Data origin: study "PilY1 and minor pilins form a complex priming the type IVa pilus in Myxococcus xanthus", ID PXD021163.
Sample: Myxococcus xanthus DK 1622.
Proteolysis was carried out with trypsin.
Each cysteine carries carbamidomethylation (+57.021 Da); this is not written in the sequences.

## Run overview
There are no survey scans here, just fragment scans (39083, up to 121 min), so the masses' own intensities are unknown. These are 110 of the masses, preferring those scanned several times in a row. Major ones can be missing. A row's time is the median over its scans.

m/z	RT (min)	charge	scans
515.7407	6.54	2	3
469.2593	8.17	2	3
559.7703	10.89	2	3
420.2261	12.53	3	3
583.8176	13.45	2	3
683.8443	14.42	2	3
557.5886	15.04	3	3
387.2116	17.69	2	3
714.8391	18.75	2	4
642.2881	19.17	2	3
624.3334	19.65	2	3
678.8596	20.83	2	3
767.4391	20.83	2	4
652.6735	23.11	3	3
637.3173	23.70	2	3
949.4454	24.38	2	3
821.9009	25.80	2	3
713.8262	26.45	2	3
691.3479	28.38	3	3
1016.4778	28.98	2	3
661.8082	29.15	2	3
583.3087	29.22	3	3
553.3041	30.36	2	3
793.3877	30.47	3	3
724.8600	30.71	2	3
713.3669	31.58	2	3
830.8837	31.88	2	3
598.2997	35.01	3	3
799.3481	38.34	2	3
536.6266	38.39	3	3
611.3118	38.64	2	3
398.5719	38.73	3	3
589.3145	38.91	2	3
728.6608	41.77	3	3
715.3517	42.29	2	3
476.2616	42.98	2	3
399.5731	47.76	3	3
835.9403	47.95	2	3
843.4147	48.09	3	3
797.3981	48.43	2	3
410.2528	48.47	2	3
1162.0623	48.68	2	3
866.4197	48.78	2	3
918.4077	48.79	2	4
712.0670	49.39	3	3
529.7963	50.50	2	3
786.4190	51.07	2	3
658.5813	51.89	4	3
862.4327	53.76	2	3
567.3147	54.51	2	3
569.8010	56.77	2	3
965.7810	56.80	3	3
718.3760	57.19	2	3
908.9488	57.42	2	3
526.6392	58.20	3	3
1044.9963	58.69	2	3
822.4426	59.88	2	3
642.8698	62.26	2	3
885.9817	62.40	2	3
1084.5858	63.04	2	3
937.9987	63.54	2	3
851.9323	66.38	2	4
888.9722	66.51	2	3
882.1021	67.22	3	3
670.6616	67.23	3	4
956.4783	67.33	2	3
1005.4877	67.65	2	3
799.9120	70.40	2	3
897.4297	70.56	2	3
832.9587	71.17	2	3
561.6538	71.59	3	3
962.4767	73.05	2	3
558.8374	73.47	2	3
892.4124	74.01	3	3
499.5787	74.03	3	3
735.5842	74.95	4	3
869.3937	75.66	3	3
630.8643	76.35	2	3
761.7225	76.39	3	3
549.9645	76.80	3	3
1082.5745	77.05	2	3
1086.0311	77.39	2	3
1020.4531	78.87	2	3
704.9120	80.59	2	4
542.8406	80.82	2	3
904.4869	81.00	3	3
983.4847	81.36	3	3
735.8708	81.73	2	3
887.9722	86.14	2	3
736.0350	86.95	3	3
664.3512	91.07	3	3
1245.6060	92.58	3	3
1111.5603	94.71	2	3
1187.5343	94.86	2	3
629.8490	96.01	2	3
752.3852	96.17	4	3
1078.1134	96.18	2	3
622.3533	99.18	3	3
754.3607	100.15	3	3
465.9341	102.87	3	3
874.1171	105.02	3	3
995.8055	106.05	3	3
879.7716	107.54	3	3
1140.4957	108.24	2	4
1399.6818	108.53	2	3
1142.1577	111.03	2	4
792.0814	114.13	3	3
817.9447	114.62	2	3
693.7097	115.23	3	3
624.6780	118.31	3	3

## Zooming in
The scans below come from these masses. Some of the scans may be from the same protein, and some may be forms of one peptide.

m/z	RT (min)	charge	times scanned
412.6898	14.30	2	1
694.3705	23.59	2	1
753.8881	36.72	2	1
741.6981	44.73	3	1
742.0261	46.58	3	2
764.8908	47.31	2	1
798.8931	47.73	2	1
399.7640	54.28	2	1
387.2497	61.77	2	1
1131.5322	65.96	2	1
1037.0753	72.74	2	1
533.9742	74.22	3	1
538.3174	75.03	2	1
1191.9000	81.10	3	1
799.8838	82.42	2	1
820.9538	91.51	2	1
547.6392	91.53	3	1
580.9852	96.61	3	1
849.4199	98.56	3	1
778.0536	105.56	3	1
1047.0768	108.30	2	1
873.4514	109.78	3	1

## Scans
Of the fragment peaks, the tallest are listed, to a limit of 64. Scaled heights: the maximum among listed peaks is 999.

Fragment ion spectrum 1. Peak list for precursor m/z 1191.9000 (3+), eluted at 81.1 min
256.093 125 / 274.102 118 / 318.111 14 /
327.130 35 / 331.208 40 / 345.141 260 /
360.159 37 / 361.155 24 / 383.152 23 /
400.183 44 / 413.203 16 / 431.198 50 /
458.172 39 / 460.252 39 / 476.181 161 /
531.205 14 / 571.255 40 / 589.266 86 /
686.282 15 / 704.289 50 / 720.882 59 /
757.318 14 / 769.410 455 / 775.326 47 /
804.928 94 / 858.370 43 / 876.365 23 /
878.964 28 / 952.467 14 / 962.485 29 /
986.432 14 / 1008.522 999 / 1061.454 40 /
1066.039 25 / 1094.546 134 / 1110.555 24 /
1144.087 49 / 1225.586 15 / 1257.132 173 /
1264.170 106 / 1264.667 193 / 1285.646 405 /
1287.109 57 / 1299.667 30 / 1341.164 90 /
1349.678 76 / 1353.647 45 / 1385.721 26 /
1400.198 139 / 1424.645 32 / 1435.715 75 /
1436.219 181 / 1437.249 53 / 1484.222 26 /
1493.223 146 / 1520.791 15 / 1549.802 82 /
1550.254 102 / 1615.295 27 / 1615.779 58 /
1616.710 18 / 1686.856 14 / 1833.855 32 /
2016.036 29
Ion assignments: {"b3-H2O": 256.09, "b3": 274.10, "b4-H2O": 327.13, "y3": 331.21, "b4": 345.14, "int. MLD": 360.16, "int. SAAM": 361.16, "int. AMLD": 431.20, "b5-H2O": 458.17, "y4": 460.25, "b5": 476.18, "b6-H2O": 571.26, "b6": 589.27, "b7-H2O": 686.28, "b7": 704.29, "y12(2+)": 720.88, "b8-H2O": 757.32, "y13(2+)": 769.41, "b8": 775.33, "y14(2+)": 804.93, "b9-H2O": 858.37, "b9": 876.37, "y8": 962.49, "b10-H2O": 986.43, "y17(2+)": 1008.52, "b11": 1061.45, "y18(2+)": 1066.04, "y19(2+)": 1094.55, "y20(2+)": 1144.09, "y22(2+)": 1257.13, "y23(2+)": 1285.65, "y24-NH3(2+)": 1341.16, "y24(2+)": 1349.68, "y25(2+)": 1400.20, "y26(2+)": 1435.72, "y26(2+) iso1": 1436.22, "b28-H2O(2+)": 1484.22, "b28(2+)": 1493.22, "y13-NH3": 1520.79, "y29(2+)": 1615.30, "y17": 2016.04}
Proposed peptide: DSAAMLDATQGPEVGDPYFAPPPQRPYLEEVGR
P(correct): 99%
From: Amidase family protein (MXAN_2852, Q1D8G0)

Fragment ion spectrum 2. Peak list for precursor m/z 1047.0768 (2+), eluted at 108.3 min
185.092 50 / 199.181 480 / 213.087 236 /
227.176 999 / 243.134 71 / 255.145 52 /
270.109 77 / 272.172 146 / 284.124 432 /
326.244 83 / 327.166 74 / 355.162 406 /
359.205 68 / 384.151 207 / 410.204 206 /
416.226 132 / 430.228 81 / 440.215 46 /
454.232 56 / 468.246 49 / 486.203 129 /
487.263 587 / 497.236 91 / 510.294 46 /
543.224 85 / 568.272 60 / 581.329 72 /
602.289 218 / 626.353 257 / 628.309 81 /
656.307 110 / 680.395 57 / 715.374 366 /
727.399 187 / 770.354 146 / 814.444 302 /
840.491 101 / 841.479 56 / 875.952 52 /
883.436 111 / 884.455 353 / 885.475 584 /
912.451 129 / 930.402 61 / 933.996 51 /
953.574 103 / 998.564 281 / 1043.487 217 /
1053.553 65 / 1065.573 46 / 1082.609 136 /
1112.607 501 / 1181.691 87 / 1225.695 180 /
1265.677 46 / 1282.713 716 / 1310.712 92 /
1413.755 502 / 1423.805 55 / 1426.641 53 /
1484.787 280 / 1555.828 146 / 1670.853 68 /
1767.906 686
Ion assignments: {"int. SP": 185.09, "a2": 199.18, "int. PD": 213.09, "b2": 227.18, "y2-NH3": 255.15, "y2": 272.17, "int. PDA": 284.12, "b3": 326.24, "int. PDAA": 355.16, "y3": 359.21, "y4": 416.23, "int. PDAAM": 486.20, "y5": 487.26, "int. PDAAMG": 543.22, "y6": 602.29, "b7": 680.40, "y7": 715.37, "y8": 814.44, "y18-NH3(2+)": 875.95, "y18(2+)": 884.46, "y9": 885.48, "y19(2+)": 934.00, "y10": 998.56, "y11": 1112.61, "y12": 1225.70, "y13-NH3": 1265.68, "y13": 1282.71, "y14": 1413.76, "y15": 1484.79, "y16": 1555.83, "y17": 1670.85, "y18": 1767.91}
Proposed peptide: LLVPDAAMGLNLAVLDAGSPR
P(correct): 99%
From: DNA-directed DNA polymerase (holA, Q1D8K5)

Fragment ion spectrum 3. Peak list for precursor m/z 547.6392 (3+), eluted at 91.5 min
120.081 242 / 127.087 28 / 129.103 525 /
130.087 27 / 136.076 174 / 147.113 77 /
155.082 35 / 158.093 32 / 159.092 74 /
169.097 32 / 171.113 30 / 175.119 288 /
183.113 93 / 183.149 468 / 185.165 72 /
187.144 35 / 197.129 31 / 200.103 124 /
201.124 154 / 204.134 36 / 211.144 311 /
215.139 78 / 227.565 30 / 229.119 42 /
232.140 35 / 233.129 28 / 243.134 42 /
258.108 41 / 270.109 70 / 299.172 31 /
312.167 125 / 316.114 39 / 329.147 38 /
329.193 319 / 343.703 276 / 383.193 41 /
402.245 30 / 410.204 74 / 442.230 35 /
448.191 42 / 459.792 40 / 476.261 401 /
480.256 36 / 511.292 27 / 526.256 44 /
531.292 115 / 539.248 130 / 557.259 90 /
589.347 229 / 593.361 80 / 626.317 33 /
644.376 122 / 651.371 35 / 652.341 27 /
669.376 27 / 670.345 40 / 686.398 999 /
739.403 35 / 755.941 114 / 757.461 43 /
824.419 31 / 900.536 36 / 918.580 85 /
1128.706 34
Ion assignments: {"imm F": 120.08, "int. PG-CO": 127.09, "int. PG": 155.08, "y1-NH3": 158.09, "int. VA": 171.11, "y1": 175.12, "int. LP-CO": 183.15, "int. TL-CO": 187.14, "int. TL-H2O": 197.13, "int. AQ": 200.10, "a2": 201.12, "int. LP": 211.14, "int. TL": 215.14, "b2": 229.12, "y2": 232.14, "int. EL": 243.13, "int. QE": 258.11, "int. VAQ": 299.17, "y3-NH3": 312.17, "int. AQE": 329.15, "y3": 329.19, "y6(2+)": 343.70, "b4-H2O": 410.20, "int. AQEL": 442.23, "y4": 476.26, "b5-H2O": 539.25, "b5": 557.26, "y5": 589.35, "y6-NH3": 669.38, "b6": 670.35, "y6": 686.40, "b8-H2O": 824.42, "y8": 900.54}
Proposed peptide: EVAQELATLPLFPGR
P(correct): 99%
From: DNA-directed DNA polymerase (holA, Q1D8K5)

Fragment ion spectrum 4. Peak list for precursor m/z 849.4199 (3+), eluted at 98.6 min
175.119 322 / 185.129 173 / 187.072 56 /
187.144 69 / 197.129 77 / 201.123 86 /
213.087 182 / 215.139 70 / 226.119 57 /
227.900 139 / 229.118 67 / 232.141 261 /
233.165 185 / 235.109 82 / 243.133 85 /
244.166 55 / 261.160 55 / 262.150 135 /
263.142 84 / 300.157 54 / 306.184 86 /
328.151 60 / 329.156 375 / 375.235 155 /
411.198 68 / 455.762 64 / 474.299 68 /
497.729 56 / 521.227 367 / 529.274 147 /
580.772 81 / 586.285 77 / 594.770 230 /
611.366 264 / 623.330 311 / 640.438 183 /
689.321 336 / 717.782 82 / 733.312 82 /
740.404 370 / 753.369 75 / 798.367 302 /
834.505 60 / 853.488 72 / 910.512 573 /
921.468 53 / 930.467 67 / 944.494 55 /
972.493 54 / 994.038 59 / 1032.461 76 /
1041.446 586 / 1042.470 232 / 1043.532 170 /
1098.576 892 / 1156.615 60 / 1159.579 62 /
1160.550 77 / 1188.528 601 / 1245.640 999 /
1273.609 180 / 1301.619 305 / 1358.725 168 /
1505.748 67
Ion assignments: {"y1": 175.12, "int. DA": 187.07, "int. SL": 201.12, "int. PD": 213.09, "int. IE-CO": 215.14, "int. FI-CO": 233.17, "int. IE": 243.13, "int. FI": 261.16, "y2": 262.15, "int. GIE": 300.16, "y5(2+)": 306.18, "b3": 329.16, "y3": 375.24, "y8(2+)": 455.76, "y4": 474.30, "b11(2+)": 521.23, "b5": 529.27, "b6": 586.29, "b12(2+)": 594.77, "y5": 611.37, "y11(2+)": 623.33, "y6": 740.40, "b15(2+)": 753.37, "b8": 798.37, "y7": 853.49, "y8": 910.51, "b11": 1041.45, "y10": 1098.58, "b12": 1188.53, "y11": 1245.64, "a13": 1273.61, "b13": 1301.62, "y12": 1358.73}
Proposed peptide: GRN(deam)SLGPDAGDFIFGMGIEHVLSR
P(correct): 95%
From: Amidase family protein (MXAN_2852, Q1D8G0)

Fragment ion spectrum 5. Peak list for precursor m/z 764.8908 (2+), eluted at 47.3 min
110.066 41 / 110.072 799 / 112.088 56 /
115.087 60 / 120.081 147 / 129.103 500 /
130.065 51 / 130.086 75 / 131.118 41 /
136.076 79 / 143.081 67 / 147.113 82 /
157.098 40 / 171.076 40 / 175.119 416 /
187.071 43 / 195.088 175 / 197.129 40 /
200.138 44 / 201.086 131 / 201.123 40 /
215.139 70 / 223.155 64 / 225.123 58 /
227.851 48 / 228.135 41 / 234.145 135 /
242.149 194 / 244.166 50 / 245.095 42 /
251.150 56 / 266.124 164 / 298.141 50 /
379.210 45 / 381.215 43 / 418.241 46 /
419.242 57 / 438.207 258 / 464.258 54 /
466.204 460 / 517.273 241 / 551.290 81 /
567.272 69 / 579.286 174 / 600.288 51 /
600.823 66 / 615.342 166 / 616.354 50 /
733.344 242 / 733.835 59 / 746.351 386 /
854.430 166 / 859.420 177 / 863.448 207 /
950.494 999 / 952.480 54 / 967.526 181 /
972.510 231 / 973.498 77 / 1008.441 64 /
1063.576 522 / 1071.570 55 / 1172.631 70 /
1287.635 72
Ion assignments: {"imm H": 110.07, "imm R-NH3": 112.09, "imm F": 120.08, "y1": 175.12, "int. GH": 195.09, "int. TL-H2O": 197.13, "b2": 201.09, "int. IS": 201.12, "int. TL": 215.14, "int. HI-CO": 223.16, "int. HI": 251.15, "int. AGH": 266.12, "int. AGHI": 379.21, "a5": 438.21, "b5": 466.20, "a6": 551.29, "b6": 579.29, "y10(2+)": 600.82, "y5": 615.34, "y7": 863.45, "y8": 950.49, "y9": 1063.58}
Proposed peptide: AEAGHISFTPTLER
P(correct): 99%
From: ABC transporter, ATP-binding protein (MXAN_2833, Q1D8H9)

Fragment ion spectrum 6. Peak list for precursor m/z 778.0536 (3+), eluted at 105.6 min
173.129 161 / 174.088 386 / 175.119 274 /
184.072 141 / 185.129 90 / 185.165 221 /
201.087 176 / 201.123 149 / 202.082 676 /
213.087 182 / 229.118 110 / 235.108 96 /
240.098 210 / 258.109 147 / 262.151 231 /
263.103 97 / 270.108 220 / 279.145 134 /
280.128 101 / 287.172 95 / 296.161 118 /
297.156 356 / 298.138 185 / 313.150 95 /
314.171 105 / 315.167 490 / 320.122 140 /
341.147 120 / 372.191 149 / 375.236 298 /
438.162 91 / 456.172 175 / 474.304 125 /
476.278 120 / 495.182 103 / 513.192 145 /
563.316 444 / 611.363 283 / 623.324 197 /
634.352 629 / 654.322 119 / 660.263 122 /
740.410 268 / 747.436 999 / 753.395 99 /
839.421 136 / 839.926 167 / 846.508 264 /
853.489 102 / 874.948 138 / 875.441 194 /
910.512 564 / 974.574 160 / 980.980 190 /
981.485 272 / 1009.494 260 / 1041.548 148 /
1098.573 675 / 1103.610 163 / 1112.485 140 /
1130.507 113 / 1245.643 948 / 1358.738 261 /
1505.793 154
Relative to scan 4, the neutral mass is about 214.10 Da lighter. Recurring here: that scan's y5, y6, y7, y8, y10, y11, y11(2+) and y12. Moved by the same mass: scan 4's b5 to 315.17 (b3 here), b6 to 372.19 (b4 here).
Ion assignments: {"int. SL-CO": 173.13, "a2": 174.09, "y1": 175.12, "b2-H2O": 184.07, "int. SL": 201.12, "b2": 202.08, "int. PD": 213.09, "int. DF-CO": 235.11, "y2": 262.15, "int. DF": 263.10, "int. GPD": 270.11, "a3": 287.17, "b3-H2O": 297.16, "b3-NH3": 298.14, "b3": 315.17, "int. GDF": 320.12, "int. GPDA": 341.15, "b4": 372.19, "y3": 375.24, "int. PDAGD": 456.17, "y4": 474.30, "y5": 611.36, "y11(2+)": 623.32, "y6": 740.41, "y13(2+)": 753.40, "y15(2+)": 839.42, "y15(2+) iso1": 839.93, "y7": 853.49, "y16(2+)": 874.95, "y8": 910.51, "y18(2+)": 980.98, "y18(2+) iso1": 981.49, "y19(2+)": 1009.49, "y9": 1041.55, "y10": 1098.57, "y11": 1245.64, "y12": 1358.74, "y13": 1505.79}
Proposed peptide: NSLGPDAGDFIFGMGIEHVLSR
P(correct): 99%
From: Amidase family protein (MXAN_2852, Q1D8G0)

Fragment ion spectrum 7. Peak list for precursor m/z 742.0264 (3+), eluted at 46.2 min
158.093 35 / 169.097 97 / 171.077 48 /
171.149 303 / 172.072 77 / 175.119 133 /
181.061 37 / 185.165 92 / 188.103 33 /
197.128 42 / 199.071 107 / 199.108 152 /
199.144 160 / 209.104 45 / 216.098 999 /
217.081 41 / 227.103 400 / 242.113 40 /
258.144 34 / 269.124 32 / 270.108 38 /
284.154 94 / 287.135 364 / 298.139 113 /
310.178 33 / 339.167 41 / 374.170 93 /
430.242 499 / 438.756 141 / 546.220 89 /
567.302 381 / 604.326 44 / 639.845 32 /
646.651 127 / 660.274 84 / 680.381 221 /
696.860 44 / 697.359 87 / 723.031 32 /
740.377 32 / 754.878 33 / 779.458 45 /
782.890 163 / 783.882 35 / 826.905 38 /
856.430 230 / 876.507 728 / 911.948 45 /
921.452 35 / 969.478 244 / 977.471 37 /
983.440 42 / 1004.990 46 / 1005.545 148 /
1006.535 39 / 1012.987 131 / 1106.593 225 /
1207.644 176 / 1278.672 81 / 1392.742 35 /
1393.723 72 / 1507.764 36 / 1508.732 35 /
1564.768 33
Ion assignments: {"y1-NH3": 158.09, "int. AP": 169.10, "int. GN": 172.07, "y1": 175.12, "a2": 188.10, "int. PV": 197.13, "b2-NH3": 199.07, "int. PT": 199.11, "b2": 216.10, "int. PE": 227.10, "b3-H2O": 269.12, "b3-NH3": 270.11, "y5(2+)": 284.15, "b3": 287.14, "int. APE": 298.14, "int. PEF": 374.17, "y4": 430.24, "y8(2+)": 438.76, "y5": 567.30, "y11(2+)": 604.33, "y12(2+)": 639.85, "y18(3+)": 646.65, "y6": 680.38, "y13(2+)": 697.36, "y7": 779.46, "y15(2+)": 782.89, "y16(2+)": 856.43, "y8": 876.51, "y17-H2O(2+)": 911.95, "y18(2+)": 969.48, "y19(2+)": 1004.99, "y9": 1005.55, "y10": 1106.59, "y11": 1207.64, "y12": 1278.67, "y13": 1393.72, "y14": 1507.76, "y15": 1564.77}
Proposed peptide: TNAPEFGNN(deam)ATTEPVLHGPTR
P(correct): 70%
Other contenders: TNAPEFGN(deam)NATTEPVLHGPTR (25%)
From: Amidase family protein (MXAN_2852, Q1D8G0)

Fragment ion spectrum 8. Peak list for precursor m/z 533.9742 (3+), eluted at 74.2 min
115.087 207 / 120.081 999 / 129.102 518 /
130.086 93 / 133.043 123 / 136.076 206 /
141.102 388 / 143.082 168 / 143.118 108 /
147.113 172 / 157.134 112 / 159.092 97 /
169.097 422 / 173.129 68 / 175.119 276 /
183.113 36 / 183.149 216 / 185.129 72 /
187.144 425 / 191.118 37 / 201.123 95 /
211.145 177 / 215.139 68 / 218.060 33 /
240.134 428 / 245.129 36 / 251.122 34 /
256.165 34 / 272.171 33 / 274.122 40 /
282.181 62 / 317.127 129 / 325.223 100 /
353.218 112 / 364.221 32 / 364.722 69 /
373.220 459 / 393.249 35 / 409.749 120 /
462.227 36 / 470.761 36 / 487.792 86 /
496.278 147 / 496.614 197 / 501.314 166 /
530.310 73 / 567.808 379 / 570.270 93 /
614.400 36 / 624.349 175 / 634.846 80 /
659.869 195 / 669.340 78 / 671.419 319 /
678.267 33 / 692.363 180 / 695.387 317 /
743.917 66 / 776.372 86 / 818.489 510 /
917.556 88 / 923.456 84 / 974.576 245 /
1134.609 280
Ion assignments: {"int. AA-CO": 115.09, "imm F": 120.08, "imm C(cam)": 133.04, "int. PA-CO": 141.10, "int. AA": 143.08, "int. AL-CO": 157.13, "int. PA": 169.10, "y1": 175.12, "a2": 183.15, "int. AL": 185.13, "b2": 211.15, "int. CG": 218.06, "int. PAA": 240.13, "int. AAL": 256.17, "int. LC": 274.12, "b3": 282.18, "int. CGV": 317.13, "a4": 325.22, "b4": 353.22, "y3": 373.22, "y7(2+)": 409.75, "y9(2+)": 487.79, "y14(3+)": 496.28, "y14(3+) iso1": 496.61, "y4": 501.31, "y10(2+)": 567.81, "int. PAALCG": 570.27, "y5": 614.40, "y11(2+)": 624.35, "y12(2+)": 659.87, "y6": 671.42, "y13(2+)": 695.39, "y14(2+)": 743.92, "y7": 818.49, "y8": 917.56, "y9": 974.58, "y10": 1134.61}
Proposed peptide: IPAALCGVFGLKPTR
P(correct): 99%
From: Amidase family protein (MXAN_2852, Q1D8G0)

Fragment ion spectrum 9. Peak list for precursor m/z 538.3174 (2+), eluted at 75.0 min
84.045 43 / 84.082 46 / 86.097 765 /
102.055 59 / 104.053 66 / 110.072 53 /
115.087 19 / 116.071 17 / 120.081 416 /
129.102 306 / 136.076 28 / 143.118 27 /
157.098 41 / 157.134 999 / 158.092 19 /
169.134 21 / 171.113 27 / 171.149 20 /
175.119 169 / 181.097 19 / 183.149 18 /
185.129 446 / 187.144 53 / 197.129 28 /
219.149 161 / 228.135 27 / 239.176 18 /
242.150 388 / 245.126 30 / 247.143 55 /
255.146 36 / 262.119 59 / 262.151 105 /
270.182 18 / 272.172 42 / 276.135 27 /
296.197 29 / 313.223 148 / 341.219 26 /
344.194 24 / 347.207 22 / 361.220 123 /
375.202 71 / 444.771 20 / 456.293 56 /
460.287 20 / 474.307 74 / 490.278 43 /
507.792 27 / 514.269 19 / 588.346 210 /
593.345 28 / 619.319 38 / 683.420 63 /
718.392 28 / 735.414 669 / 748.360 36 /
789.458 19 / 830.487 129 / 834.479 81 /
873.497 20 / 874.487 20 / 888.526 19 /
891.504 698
Ion assignments: {"imm L/I": 86.10, "imm F": 120.08, "int. GV-CO": 129.10, "int. LG-CO": 143.12, "int. GV": 157.10, "a2": 157.13, "y1-NH3": 158.09, "int. LG": 171.11, "y1": 175.12, "b2": 185.13, "int. VF-CO": 219.15, "int. NL": 228.14, "b3": 242.15, "y2-NH3": 245.13, "int. VF": 247.14, "int. FN": 262.12, "y2": 262.15, "int. LGV": 270.18, "a4": 313.22, "b4": 341.22, "y3-NH3": 344.19, "y3": 361.22, "int. FNL": 375.20, "y4-H2O": 456.29, "y4": 474.31, "y5": 588.35, "y6-NH3": 718.39, "y6": 735.41, "y7": 834.48, "y8-H2O": 873.50, "y8-NH3": 874.49, "y8": 891.50}
Proposed peptide: ALGVFNLVSR
P(correct): 99%
From: Amidase family protein (MXAN_2852, Q1D8G0)

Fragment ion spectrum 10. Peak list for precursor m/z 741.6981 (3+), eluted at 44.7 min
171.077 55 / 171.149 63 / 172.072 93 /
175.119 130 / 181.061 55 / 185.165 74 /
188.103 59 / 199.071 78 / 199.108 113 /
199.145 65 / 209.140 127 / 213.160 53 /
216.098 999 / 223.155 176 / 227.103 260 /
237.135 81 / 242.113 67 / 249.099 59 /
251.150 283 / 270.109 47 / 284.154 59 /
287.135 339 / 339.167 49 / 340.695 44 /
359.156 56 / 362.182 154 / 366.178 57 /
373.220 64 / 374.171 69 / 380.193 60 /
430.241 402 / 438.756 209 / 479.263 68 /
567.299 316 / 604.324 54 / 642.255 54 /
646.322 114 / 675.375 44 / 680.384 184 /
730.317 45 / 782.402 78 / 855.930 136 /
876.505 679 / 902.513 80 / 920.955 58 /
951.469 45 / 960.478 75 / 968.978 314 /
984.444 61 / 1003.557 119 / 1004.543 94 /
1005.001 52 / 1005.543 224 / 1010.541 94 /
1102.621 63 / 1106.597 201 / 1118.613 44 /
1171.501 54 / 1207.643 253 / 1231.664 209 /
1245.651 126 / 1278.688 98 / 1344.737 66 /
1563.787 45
Ion assignments: {"int. GN": 172.07, "y1": 175.12, "int. VL-CO": 185.17, "a2": 188.10, "b2-NH3": 199.07, "int. PT": 199.11, "int. VL": 213.16, "b2": 216.10, "int. LH-CO": 223.16, "int. PE": 227.10, "int. LH": 251.15, "b3-NH3": 270.11, "y5(2+)": 284.15, "b3": 287.14, "y6(2+)": 340.70, "b4-H2O": 366.18, "y3": 373.22, "int. PEF": 374.17, "y4": 430.24, "y8(2+)": 438.76, "y5": 567.30, "y11(2+)": 604.32, "y18(3+)": 646.32, "y6": 680.38, "y15(2+)": 782.40, "y16(2+)": 855.93, "y8": 876.51, "y18(2+)": 968.98, "y9": 1005.54, "y10": 1106.60, "y11": 1207.64, "y12": 1278.69, "y15": 1563.79}
Proposed peptide: TNAPEFGNNATTEPVLHGPTR
P(correct): 99%
From: Amidase family protein (MXAN_2852, Q1D8G0)

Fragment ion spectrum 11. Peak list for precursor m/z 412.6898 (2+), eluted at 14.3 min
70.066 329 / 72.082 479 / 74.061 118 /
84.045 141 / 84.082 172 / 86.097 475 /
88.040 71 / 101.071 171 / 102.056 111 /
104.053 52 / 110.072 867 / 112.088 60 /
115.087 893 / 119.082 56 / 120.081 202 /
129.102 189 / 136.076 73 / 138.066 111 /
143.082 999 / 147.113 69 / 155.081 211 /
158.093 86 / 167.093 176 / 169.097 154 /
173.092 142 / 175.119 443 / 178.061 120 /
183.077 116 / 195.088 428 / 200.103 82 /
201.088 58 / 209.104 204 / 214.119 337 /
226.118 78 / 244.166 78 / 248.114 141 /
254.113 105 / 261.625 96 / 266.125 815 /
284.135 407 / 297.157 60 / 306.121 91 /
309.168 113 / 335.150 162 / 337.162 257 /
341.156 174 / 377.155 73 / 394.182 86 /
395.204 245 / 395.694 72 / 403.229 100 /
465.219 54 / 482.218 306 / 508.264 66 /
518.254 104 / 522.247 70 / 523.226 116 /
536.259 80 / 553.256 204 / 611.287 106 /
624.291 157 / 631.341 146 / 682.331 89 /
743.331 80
Ion assignments: {"imm E-H2O": 84.05, "a1": 102.06, "imm R-NH3": 112.09, "imm F": 120.08, "y1-NH3": 158.09, "a2": 173.09, "y1": 175.12, "b2-H2O": 183.08, "b2": 201.09, "b3-H2O": 254.11, "y2": 335.15, "y3": 482.22, "y4": 553.26, "y5": 624.29}
Proposed peptide: EAAAFCR
P(correct): 99%
From: DNA-directed DNA polymerase (holA, Q1D8K5)

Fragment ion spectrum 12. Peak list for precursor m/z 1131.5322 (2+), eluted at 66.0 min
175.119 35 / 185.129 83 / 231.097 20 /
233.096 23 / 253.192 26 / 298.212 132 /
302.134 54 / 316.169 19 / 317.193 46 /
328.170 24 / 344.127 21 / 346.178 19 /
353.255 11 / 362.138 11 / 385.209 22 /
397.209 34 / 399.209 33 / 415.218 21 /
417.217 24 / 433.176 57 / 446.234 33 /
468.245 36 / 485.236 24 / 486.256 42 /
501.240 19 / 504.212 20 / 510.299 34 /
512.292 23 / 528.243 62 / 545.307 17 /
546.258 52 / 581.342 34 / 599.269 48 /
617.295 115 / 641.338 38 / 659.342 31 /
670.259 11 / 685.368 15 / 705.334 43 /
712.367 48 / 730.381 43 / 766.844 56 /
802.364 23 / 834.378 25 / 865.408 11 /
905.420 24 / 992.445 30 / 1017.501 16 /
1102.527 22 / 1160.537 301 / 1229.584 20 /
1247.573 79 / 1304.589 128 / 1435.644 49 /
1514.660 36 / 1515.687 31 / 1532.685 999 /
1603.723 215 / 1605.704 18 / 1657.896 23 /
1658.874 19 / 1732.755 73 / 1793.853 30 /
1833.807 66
Ion assignments: {"y1": 175.12, "b2": 185.13, "int. TE": 231.10, "int. MT": 233.10, "b3": 298.21, "int. TEA": 302.13, "int. ALM": 316.17, "y3": 317.19, "int. LMT-H2O": 328.17, "int. MTE-H2O": 344.13, "int. LMT": 346.18, "int. MTE": 362.14, "int. ALMT": 417.22, "int. MTEA": 433.18, "y4": 446.23, "b5-H2O": 512.29, "y5": 545.31, "b6-H2O": 641.34, "b6": 659.34, "y6": 705.33, "b7-H2O": 712.37, "b7": 730.38, "y15(2+)": 766.84, "y16(2+)": 802.36, "y7": 834.38, "y8": 905.42, "y9": 992.45, "b11": 1102.53, "y11": 1160.54, "y12": 1247.57, "y13": 1304.59, "y14": 1435.64, "y15-H2O": 1514.66, "y15": 1532.69, "y16": 1603.72, "y17": 1732.76, "y18": 1833.81}
Proposed peptide: IALMTEAPMGSPASAECVEAAR
P(correct): 99%
From: Amidase family protein (MXAN_2852, Q1D8G0)

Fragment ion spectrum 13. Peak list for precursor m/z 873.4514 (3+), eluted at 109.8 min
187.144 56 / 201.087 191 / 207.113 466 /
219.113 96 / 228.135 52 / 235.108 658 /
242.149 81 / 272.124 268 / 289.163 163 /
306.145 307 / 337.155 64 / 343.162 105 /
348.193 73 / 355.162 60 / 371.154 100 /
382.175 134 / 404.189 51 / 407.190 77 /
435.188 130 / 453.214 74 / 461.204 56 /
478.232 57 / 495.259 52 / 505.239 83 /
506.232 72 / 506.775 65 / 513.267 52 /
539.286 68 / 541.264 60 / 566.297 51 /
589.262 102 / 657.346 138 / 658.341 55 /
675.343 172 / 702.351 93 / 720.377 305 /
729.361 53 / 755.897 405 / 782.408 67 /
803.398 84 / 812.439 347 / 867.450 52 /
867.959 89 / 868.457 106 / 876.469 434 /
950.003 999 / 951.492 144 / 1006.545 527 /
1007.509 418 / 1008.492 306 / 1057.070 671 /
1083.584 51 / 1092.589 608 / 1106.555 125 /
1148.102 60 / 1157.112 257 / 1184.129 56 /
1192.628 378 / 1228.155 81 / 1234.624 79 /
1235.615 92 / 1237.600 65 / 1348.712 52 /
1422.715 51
Ion assignments: {"int. AE": 201.09, "a2": 207.11, "b2": 235.11, "int. QL": 242.15, "int. AAE": 272.12, "b3": 306.15, "int. AAEA": 343.16, "a4": 407.19, "b4": 435.19, "y8(2+)": 506.78, "b6-H2O": 589.26, "y5": 657.35, "b7-H2O": 702.35, "y12(2+)": 720.38, "y13(2+)": 755.90, "y14(2+)": 812.44, "parent-H2O(3+)": 867.45, "y15-NH3(2+)": 867.96, "y15-NH3(2+) iso1": 868.46, "y15(2+)": 876.47, "y16(2+)": 950.00, "y17(2+)": 1006.55, "y18(2+)": 1057.07, "y19-H2O(2+)": 1083.58, "y19(2+)": 1092.59, "y20-H2O(2+)": 1148.10, "y20(2+)": 1157.11, "y21(2+)": 1192.63, "y22(2+)": 1228.16, "y12-NH3": 1422.72}
Proposed peptide: YAAEATLFQLAGQLEQARPWAQR
P(correct): 99%
From: Amidase family protein (MXAN_2852, Q1D8G0)

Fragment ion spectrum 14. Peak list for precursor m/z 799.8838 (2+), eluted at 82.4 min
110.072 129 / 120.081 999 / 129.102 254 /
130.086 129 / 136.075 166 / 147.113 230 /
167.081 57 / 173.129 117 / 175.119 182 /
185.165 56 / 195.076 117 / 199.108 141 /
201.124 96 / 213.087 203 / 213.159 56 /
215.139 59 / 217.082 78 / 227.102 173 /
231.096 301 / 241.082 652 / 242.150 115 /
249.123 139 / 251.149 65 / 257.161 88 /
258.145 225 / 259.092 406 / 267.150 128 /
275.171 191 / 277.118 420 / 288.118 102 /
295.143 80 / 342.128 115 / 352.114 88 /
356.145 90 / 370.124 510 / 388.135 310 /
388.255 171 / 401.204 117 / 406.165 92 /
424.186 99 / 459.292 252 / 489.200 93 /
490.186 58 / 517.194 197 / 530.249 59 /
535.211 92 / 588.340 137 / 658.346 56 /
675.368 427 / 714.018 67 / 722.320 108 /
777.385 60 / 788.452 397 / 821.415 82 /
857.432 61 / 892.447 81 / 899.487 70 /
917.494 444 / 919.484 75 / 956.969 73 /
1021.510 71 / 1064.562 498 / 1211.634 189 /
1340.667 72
Ion assignments: {"imm F": 120.08, "y1-H2O": 129.10, "y1-NH3": 130.09, "y1": 147.11, "int. LS-CO": 173.13, "int. LS": 201.12, "int. SE": 217.08, "a2": 231.10, "b2-H2O": 241.08, "int. LQ": 242.15, "int. EF-CO": 249.12, "y2-H2O": 257.16, "y2-NH3": 258.15, "b2": 259.09, "int. FF-CO": 267.15, "y2": 275.17, "int. EF": 277.12, "int. SEA": 288.12, "int. FF": 295.14, "b3-H2O": 370.12, "b3": 388.14, "y3": 388.26, "int. LSEA": 401.20, "int. EFF": 424.19, "y4": 459.29, "b4-H2O": 517.19, "y5": 588.34, "y6-NH3": 658.35, "y6": 675.37, "y7": 788.45, "y8-H2O": 899.49, "y8": 917.49, "y9": 1064.56, "y10": 1211.63, "y11": 1340.67}
Proposed peptide: EEEFFELSEALQK
P(correct): 99%
From: DNA-directed DNA polymerase (holA, Q1D8K5)

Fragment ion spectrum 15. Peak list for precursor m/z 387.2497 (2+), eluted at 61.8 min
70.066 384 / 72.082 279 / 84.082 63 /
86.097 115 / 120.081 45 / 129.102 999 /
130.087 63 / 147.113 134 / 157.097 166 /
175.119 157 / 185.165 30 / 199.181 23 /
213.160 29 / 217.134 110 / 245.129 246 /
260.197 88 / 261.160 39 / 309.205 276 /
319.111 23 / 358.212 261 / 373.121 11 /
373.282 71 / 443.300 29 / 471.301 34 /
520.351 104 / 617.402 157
Ion assignments: {"imm P": 70.07, "imm V": 72.08, "imm K-NH3": 84.08, "imm L/I": 86.10, "imm F": 120.08, "a2": 129.10, "y1-NH3": 130.09, "y1": 147.11, "b2": 157.10, "int. PF-CO": 217.13, "int. PF": 245.13, "y2": 260.20, "int. FL": 261.16, "y5(2+)": 309.21, "int. PFL": 358.21, "y3": 373.28, "y4": 520.35, "y5": 617.40}
Proposed peptide: GVPFLIK
P(correct): 99%
From: Amidase family protein (MXAN_2852, Q1D8G0)

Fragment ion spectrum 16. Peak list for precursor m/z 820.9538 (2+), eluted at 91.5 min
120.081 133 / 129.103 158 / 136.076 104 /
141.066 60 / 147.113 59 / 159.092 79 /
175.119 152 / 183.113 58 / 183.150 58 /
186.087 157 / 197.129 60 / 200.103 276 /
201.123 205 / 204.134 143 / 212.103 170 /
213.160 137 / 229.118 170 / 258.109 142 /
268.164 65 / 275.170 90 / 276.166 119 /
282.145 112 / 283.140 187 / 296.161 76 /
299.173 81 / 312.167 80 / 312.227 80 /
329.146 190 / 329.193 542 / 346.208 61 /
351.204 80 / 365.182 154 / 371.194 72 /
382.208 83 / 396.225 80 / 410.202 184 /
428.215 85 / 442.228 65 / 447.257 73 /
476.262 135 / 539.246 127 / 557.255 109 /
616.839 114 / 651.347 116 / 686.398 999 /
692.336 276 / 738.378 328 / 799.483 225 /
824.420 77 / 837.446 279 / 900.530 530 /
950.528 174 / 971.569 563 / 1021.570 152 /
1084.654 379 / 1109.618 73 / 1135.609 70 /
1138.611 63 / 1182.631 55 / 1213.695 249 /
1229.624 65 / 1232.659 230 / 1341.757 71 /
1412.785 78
Same neutral mass as scan 3, at another charge and at about the same time. The peaks in common include scan 3's b2, b5, y1, y3, y4, y6 and y8.
Ion assignments: {"imm F": 120.08, "y1": 175.12, "int. AQ": 200.10, "a2": 201.12, "b2": 229.12, "int. QE": 258.11, "b3-H2O": 282.15, "int. VAQ": 299.17, "y3-NH3": 312.17, "int. AQE": 329.15, "y3": 329.19, "int. QEL": 371.19, "b4-H2O": 410.20, "b4": 428.22, "int. AQEL": 442.23, "y4": 476.26, "b5-H2O": 539.25, "b5": 557.26, "y6": 686.40, "y7": 799.48, "b8-H2O": 824.42, "y8": 900.53, "y9": 971.57, "y10": 1084.65, "y11": 1213.70, "y12": 1341.76, "y13": 1412.79}
Proposed peptide: EVAQELATLPLFPGR
P(correct): 99%
From: DNA-directed DNA polymerase (holA, Q1D8K5)

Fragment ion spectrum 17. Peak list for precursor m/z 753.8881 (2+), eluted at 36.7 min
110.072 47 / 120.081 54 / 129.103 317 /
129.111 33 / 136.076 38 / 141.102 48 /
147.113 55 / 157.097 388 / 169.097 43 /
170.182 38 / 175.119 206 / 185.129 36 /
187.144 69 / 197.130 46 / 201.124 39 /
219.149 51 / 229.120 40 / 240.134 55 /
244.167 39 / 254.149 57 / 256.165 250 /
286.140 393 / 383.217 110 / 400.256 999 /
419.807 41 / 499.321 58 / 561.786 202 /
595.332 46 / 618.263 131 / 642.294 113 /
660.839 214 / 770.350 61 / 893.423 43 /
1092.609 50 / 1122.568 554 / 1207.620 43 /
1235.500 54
Ion assignments: {"imm H": 110.07, "a2": 129.10, "int. PA-CO": 141.10, "b2": 157.10, "int. PA": 169.10, "y1": 175.12, "int. AL": 185.13, "int. VP": 197.13, "int. VE-CO": 201.12, "int. VE": 229.12, "int. PAA": 240.13, "int. AAL": 256.17, "b3": 286.14, "y3": 383.22, "y11(2+)": 561.79, "y6": 642.29, "y7": 770.35, "y11": 1122.57}
Proposed peptide: GVEVPAALQSGDHAR
P(correct): 99%
From: tRNA (guanine-N(1)-)-methyltransferase (trmD, Q1D6I2)

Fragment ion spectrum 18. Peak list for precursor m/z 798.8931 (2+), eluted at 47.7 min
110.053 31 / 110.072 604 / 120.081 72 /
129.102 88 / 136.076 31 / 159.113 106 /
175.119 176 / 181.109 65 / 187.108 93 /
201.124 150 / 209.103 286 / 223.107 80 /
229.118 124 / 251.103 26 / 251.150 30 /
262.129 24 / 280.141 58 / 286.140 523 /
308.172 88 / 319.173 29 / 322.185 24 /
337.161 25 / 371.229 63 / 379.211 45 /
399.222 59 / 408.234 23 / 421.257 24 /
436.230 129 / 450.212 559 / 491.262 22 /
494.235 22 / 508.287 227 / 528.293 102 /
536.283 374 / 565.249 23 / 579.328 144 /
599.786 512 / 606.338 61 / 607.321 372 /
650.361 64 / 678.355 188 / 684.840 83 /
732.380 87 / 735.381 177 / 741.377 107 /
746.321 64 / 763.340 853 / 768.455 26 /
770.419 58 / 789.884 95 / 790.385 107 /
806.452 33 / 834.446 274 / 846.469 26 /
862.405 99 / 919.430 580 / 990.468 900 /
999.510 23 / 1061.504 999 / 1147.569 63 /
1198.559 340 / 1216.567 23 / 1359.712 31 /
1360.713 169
Ion assignments: {"imm H": 110.07, "y1": 175.12, "int. HA-CO": 181.11, "a2": 201.12, "int. HA": 209.10, "b2": 229.12, "int. LH": 251.15, "int. HAA": 280.14, "b3": 286.14, "int. GLH": 308.17, "y3": 319.17, "int. LHA": 322.19, "int. HAAG": 337.16, "a4": 371.23, "int. GLHA": 379.21, "b4": 399.22, "int. IGLH": 421.26, "y4": 450.21, "a5": 508.29, "b5": 536.28, "a6": 579.33, "y12(2+)": 599.79, "b6": 607.32, "a7": 650.36, "b7": 678.36, "y14(2+)": 684.84, "y15-H2O(2+)": 732.38, "b8": 735.38, "y15(2+)": 741.38, "y7-NH3": 746.32, "y7": 763.34, "parent-H2O(2+)": 789.88, "parent-NH3(2+)": 790.39, "a9": 806.45, "b9": 834.45, "y8": 862.41, "y9": 919.43, "y10": 990.47, "y11": 1061.50, "b12": 1147.57, "y12": 1198.56}
Proposed peptide: DIGLHAAGVPTDMGSR
P(correct): 99%
From: Amidase family protein (MXAN_2852, Q1D8G0)

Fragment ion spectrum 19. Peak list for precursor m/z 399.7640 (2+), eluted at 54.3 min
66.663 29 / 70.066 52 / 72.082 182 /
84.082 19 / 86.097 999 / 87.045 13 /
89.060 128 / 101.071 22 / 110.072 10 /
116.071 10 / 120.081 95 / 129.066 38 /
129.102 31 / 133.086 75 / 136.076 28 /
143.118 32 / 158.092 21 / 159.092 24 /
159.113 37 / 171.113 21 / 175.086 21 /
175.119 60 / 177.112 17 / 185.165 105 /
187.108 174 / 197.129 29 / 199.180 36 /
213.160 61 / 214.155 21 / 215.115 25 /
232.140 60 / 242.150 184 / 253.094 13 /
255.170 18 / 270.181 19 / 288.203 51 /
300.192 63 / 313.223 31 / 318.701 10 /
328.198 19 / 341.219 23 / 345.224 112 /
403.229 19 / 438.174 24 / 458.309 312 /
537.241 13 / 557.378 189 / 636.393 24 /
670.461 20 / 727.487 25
Ion assignments: {"imm V": 72.08, "imm L/I": 86.10, "a2": 101.07, "b2": 129.07, "int. GL-CO": 143.12, "y1-NH3": 158.09, "int. GL": 171.11, "y1": 175.12, "int. LV-CO": 185.17, "int. LV": 213.16, "a3": 214.16, "y2-NH3": 215.12, "y2": 232.14, "b3": 242.15, "int. GLV": 270.18, "a4": 313.22, "y3-NH3": 328.20, "b4": 341.22, "y3": 345.22, "y4": 458.31, "y5": 557.38, "y6": 670.46, "y7": 727.49}
Proposed peptide: AGLVLLGR
P(correct): 99%
From: Amidase family protein (MXAN_2852, Q1D8G0)

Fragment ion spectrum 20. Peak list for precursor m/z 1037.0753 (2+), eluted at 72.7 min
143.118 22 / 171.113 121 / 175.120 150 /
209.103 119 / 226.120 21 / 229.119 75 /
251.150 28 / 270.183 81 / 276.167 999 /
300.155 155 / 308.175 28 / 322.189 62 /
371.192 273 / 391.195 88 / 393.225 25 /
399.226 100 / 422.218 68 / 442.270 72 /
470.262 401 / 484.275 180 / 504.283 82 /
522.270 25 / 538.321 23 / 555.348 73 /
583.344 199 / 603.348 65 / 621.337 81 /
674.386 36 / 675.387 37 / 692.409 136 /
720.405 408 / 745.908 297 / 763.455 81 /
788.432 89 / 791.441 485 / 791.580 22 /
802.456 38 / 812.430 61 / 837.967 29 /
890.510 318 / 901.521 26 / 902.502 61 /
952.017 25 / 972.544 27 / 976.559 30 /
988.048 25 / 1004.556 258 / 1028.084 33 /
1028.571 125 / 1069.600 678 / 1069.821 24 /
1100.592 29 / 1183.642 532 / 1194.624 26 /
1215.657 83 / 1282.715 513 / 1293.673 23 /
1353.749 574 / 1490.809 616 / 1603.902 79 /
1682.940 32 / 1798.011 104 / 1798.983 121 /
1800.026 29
Ion assignments: {"a2": 143.12, "b2": 171.11, "y1": 175.12, "int. HA": 209.10, "int. VE": 229.12, "int. IH": 251.15, "b3": 270.18, "y2": 276.17, "int. AVE": 300.16, "int. AIH": 322.19, "int. AVEA": 371.19, "y3": 391.20, "int. AIHA": 393.23, "b4": 399.23, "int. HAVN": 422.22, "a5": 442.27, "b5": 470.26, "y4": 504.28, "a6": 555.35, "b6": 583.34, "y5": 603.35, "y6": 674.39, "a7": 692.41, "b7": 720.41, "y14(2+)": 745.91, "y7": 788.43, "b8": 791.44, "y15(2+)": 802.46, "y16(2+)": 837.97, "b9": 890.51, "y8": 901.52, "y17(2+)": 902.50, "y18(2+)": 952.02, "y9": 972.54, "a10": 976.56, "b10": 1004.56, "parent-H2O(2+)": 1028.08, "parent-NH3(2+)": 1028.57, "y10": 1069.60, "y11": 1183.64, "y12": 1282.72, "y13": 1353.75, "y14": 1490.81, "y15": 1603.90, "b17": 1682.94, "b18": 1798.01}
Proposed peptide: VAVEAIHAVNPALNAVIDTR
P(correct): 99%
From: Amidase family protein (MXAN_2852, Q1D8G0)

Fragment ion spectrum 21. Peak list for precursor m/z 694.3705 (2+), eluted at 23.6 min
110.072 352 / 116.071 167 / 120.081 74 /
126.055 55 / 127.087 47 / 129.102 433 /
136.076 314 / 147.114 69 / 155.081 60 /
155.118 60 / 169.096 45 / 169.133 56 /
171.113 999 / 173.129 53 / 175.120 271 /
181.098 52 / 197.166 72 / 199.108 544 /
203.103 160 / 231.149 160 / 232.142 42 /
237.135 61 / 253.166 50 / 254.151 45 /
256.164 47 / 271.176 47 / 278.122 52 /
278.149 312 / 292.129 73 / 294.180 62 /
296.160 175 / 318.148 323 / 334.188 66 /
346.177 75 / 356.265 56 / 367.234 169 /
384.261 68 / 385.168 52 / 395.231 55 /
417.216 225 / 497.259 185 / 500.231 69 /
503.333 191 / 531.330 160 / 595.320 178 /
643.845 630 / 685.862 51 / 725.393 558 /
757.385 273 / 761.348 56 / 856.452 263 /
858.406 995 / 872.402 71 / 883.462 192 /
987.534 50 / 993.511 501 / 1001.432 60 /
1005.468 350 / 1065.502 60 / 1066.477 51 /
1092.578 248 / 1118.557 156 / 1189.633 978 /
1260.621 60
Ion assignments: {"imm H": 110.07, "y1": 116.07, "int. PA": 169.10, "a2": 171.11, "b2-H2O": 181.10, "b2": 199.11, "y2": 203.10, "int. VH": 237.14, "b3-H2O": 278.15, "int. PPV": 294.18, "b3": 296.16, "int. PVH": 334.19, "a4": 367.23, "y4-H2O": 385.17, "b4": 395.23, "y9(2+)": 497.26, "y5": 500.23, "y11(2+)": 595.32, "y12(2+)": 643.85, "parent-NH3(2+)": 685.86, "y7": 757.39, "y8": 856.45, "y9": 993.51, "y10": 1092.58, "y11": 1189.63}
Proposed peptide: TPPVHVTRPAESP
P(correct): 99%
From: Amidase family protein (MXAN_2852, Q1D8G0)

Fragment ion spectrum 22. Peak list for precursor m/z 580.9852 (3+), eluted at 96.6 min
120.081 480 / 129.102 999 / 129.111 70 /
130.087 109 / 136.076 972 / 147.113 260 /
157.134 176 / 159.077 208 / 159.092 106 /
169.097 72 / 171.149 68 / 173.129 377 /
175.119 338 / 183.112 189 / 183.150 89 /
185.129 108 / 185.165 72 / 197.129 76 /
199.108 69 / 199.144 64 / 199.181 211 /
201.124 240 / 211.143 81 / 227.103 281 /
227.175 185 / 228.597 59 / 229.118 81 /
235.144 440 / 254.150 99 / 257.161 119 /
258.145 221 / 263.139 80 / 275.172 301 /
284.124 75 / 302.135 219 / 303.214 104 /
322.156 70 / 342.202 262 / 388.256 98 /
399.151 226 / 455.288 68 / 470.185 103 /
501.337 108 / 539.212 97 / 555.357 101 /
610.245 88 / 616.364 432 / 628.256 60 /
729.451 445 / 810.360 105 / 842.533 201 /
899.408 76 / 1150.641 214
Ion assignments: {"y1-H2O": 129.10, "y1-NH3": 130.09, "y1": 147.11, "a2": 173.13, "b2-H2O": 183.11, "b2": 201.12, "b3-H2O": 254.15, "y2-H2O": 257.16, "y2-NH3": 258.15, "y2": 275.17, "int. PEG": 284.12, "int. LLD": 342.20, "y3": 388.26, "int. PEGD": 399.15, "int. LLDL": 455.29, "int. PEGDA": 470.19, "y4": 501.34, "y5": 616.36, "y6": 729.45, "b9-H2O": 810.36, "y7": 842.53, "b10": 899.41}
Proposed peptide: ISAPEGDASALLDLIQK
P(correct): 99%
From: DNA-directed DNA polymerase (holA, Q1D8K5)

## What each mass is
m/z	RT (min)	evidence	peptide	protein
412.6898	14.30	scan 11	EAAAFCR	holA
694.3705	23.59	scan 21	TPPVHVTRPAESP	Amidase family protein (Q1D8G0)
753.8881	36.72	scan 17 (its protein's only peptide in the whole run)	GVEVPAALQSGDHAR	trmD (rests on one peptide)
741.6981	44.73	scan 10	TNAPEFGNNATTEPVLHGPTR	Amidase family protein (Q1D8G0)
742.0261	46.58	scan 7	TNAPEFGNN(deam)ATTEPVLHGPTR (site uncertain)	Amidase family protein (Q1D8G0)
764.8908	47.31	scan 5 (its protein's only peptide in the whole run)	AEAGHISFTPTLER	ABC transporter, ATP-binding protein (Q1D8H9) (rests on one peptide)
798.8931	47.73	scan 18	DIGLHAAGVPTDMGSR	Amidase family protein (Q1D8G0)
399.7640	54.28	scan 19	AGLVLLGR	Amidase family protein (Q1D8G0)
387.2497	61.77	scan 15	GVPFLIK	Amidase family protein (Q1D8G0)
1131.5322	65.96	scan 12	IALMTEAPMGSPASAECVEAAR	Amidase family protein (Q1D8G0)
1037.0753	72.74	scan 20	VAVEAIHAVNPALNAVIDTR	Amidase family protein (Q1D8G0)
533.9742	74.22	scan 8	IPAALCGVFGLKPTR	Amidase family protein (Q1D8G0)
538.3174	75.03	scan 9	ALGVFNLVSR	Amidase family protein (Q1D8G0)
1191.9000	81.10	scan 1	DSAAMLDATQGPEVGDPYFAPPPQRPYLEEVGR	Amidase family protein (Q1D8G0)
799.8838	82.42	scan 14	EEEFFELSEALQK	holA
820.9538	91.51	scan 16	EVAQELATLPLFPGR	holA
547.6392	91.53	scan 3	EVAQELATLPLFPGR	holA
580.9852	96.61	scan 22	ISAPEGDASALLDLIQK	holA
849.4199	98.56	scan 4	GRN(deam)SLGPDAGDFIFGMGIEHVLSR	Amidase family protein (Q1D8G0)
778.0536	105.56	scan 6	NSLGPDAGDFIFGMGIEHVLSR	Amidase family protein (Q1D8G0)
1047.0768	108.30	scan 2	LLVPDAAMGLNLAVLDAGSPR	holA
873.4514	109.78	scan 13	YAAEATLFQLAGQLEQARPWAQR	Amidase family protein (Q1D8G0)

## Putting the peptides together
- Scans 1, 4, 6, 7, 8, 9, 10, 12, 13, 15, 18, 19, 20 and 21: 13 peptides of Amidase family protein (MXAN_2852, Q1D8G0). These scans cover residues 31-50, 69-91, 111-139, 178-216, 220-252, 259-280, 359-368 and 449-484 of its 484 residues.
- Scans 2, 3, 11, 14, 16 and 22: 5 peptides of DNA-directed DNA polymerase (holA, Q1D8K5). These scans cover residues 41-76, 161-167, 171-187 and 296-308 of its 444 residues.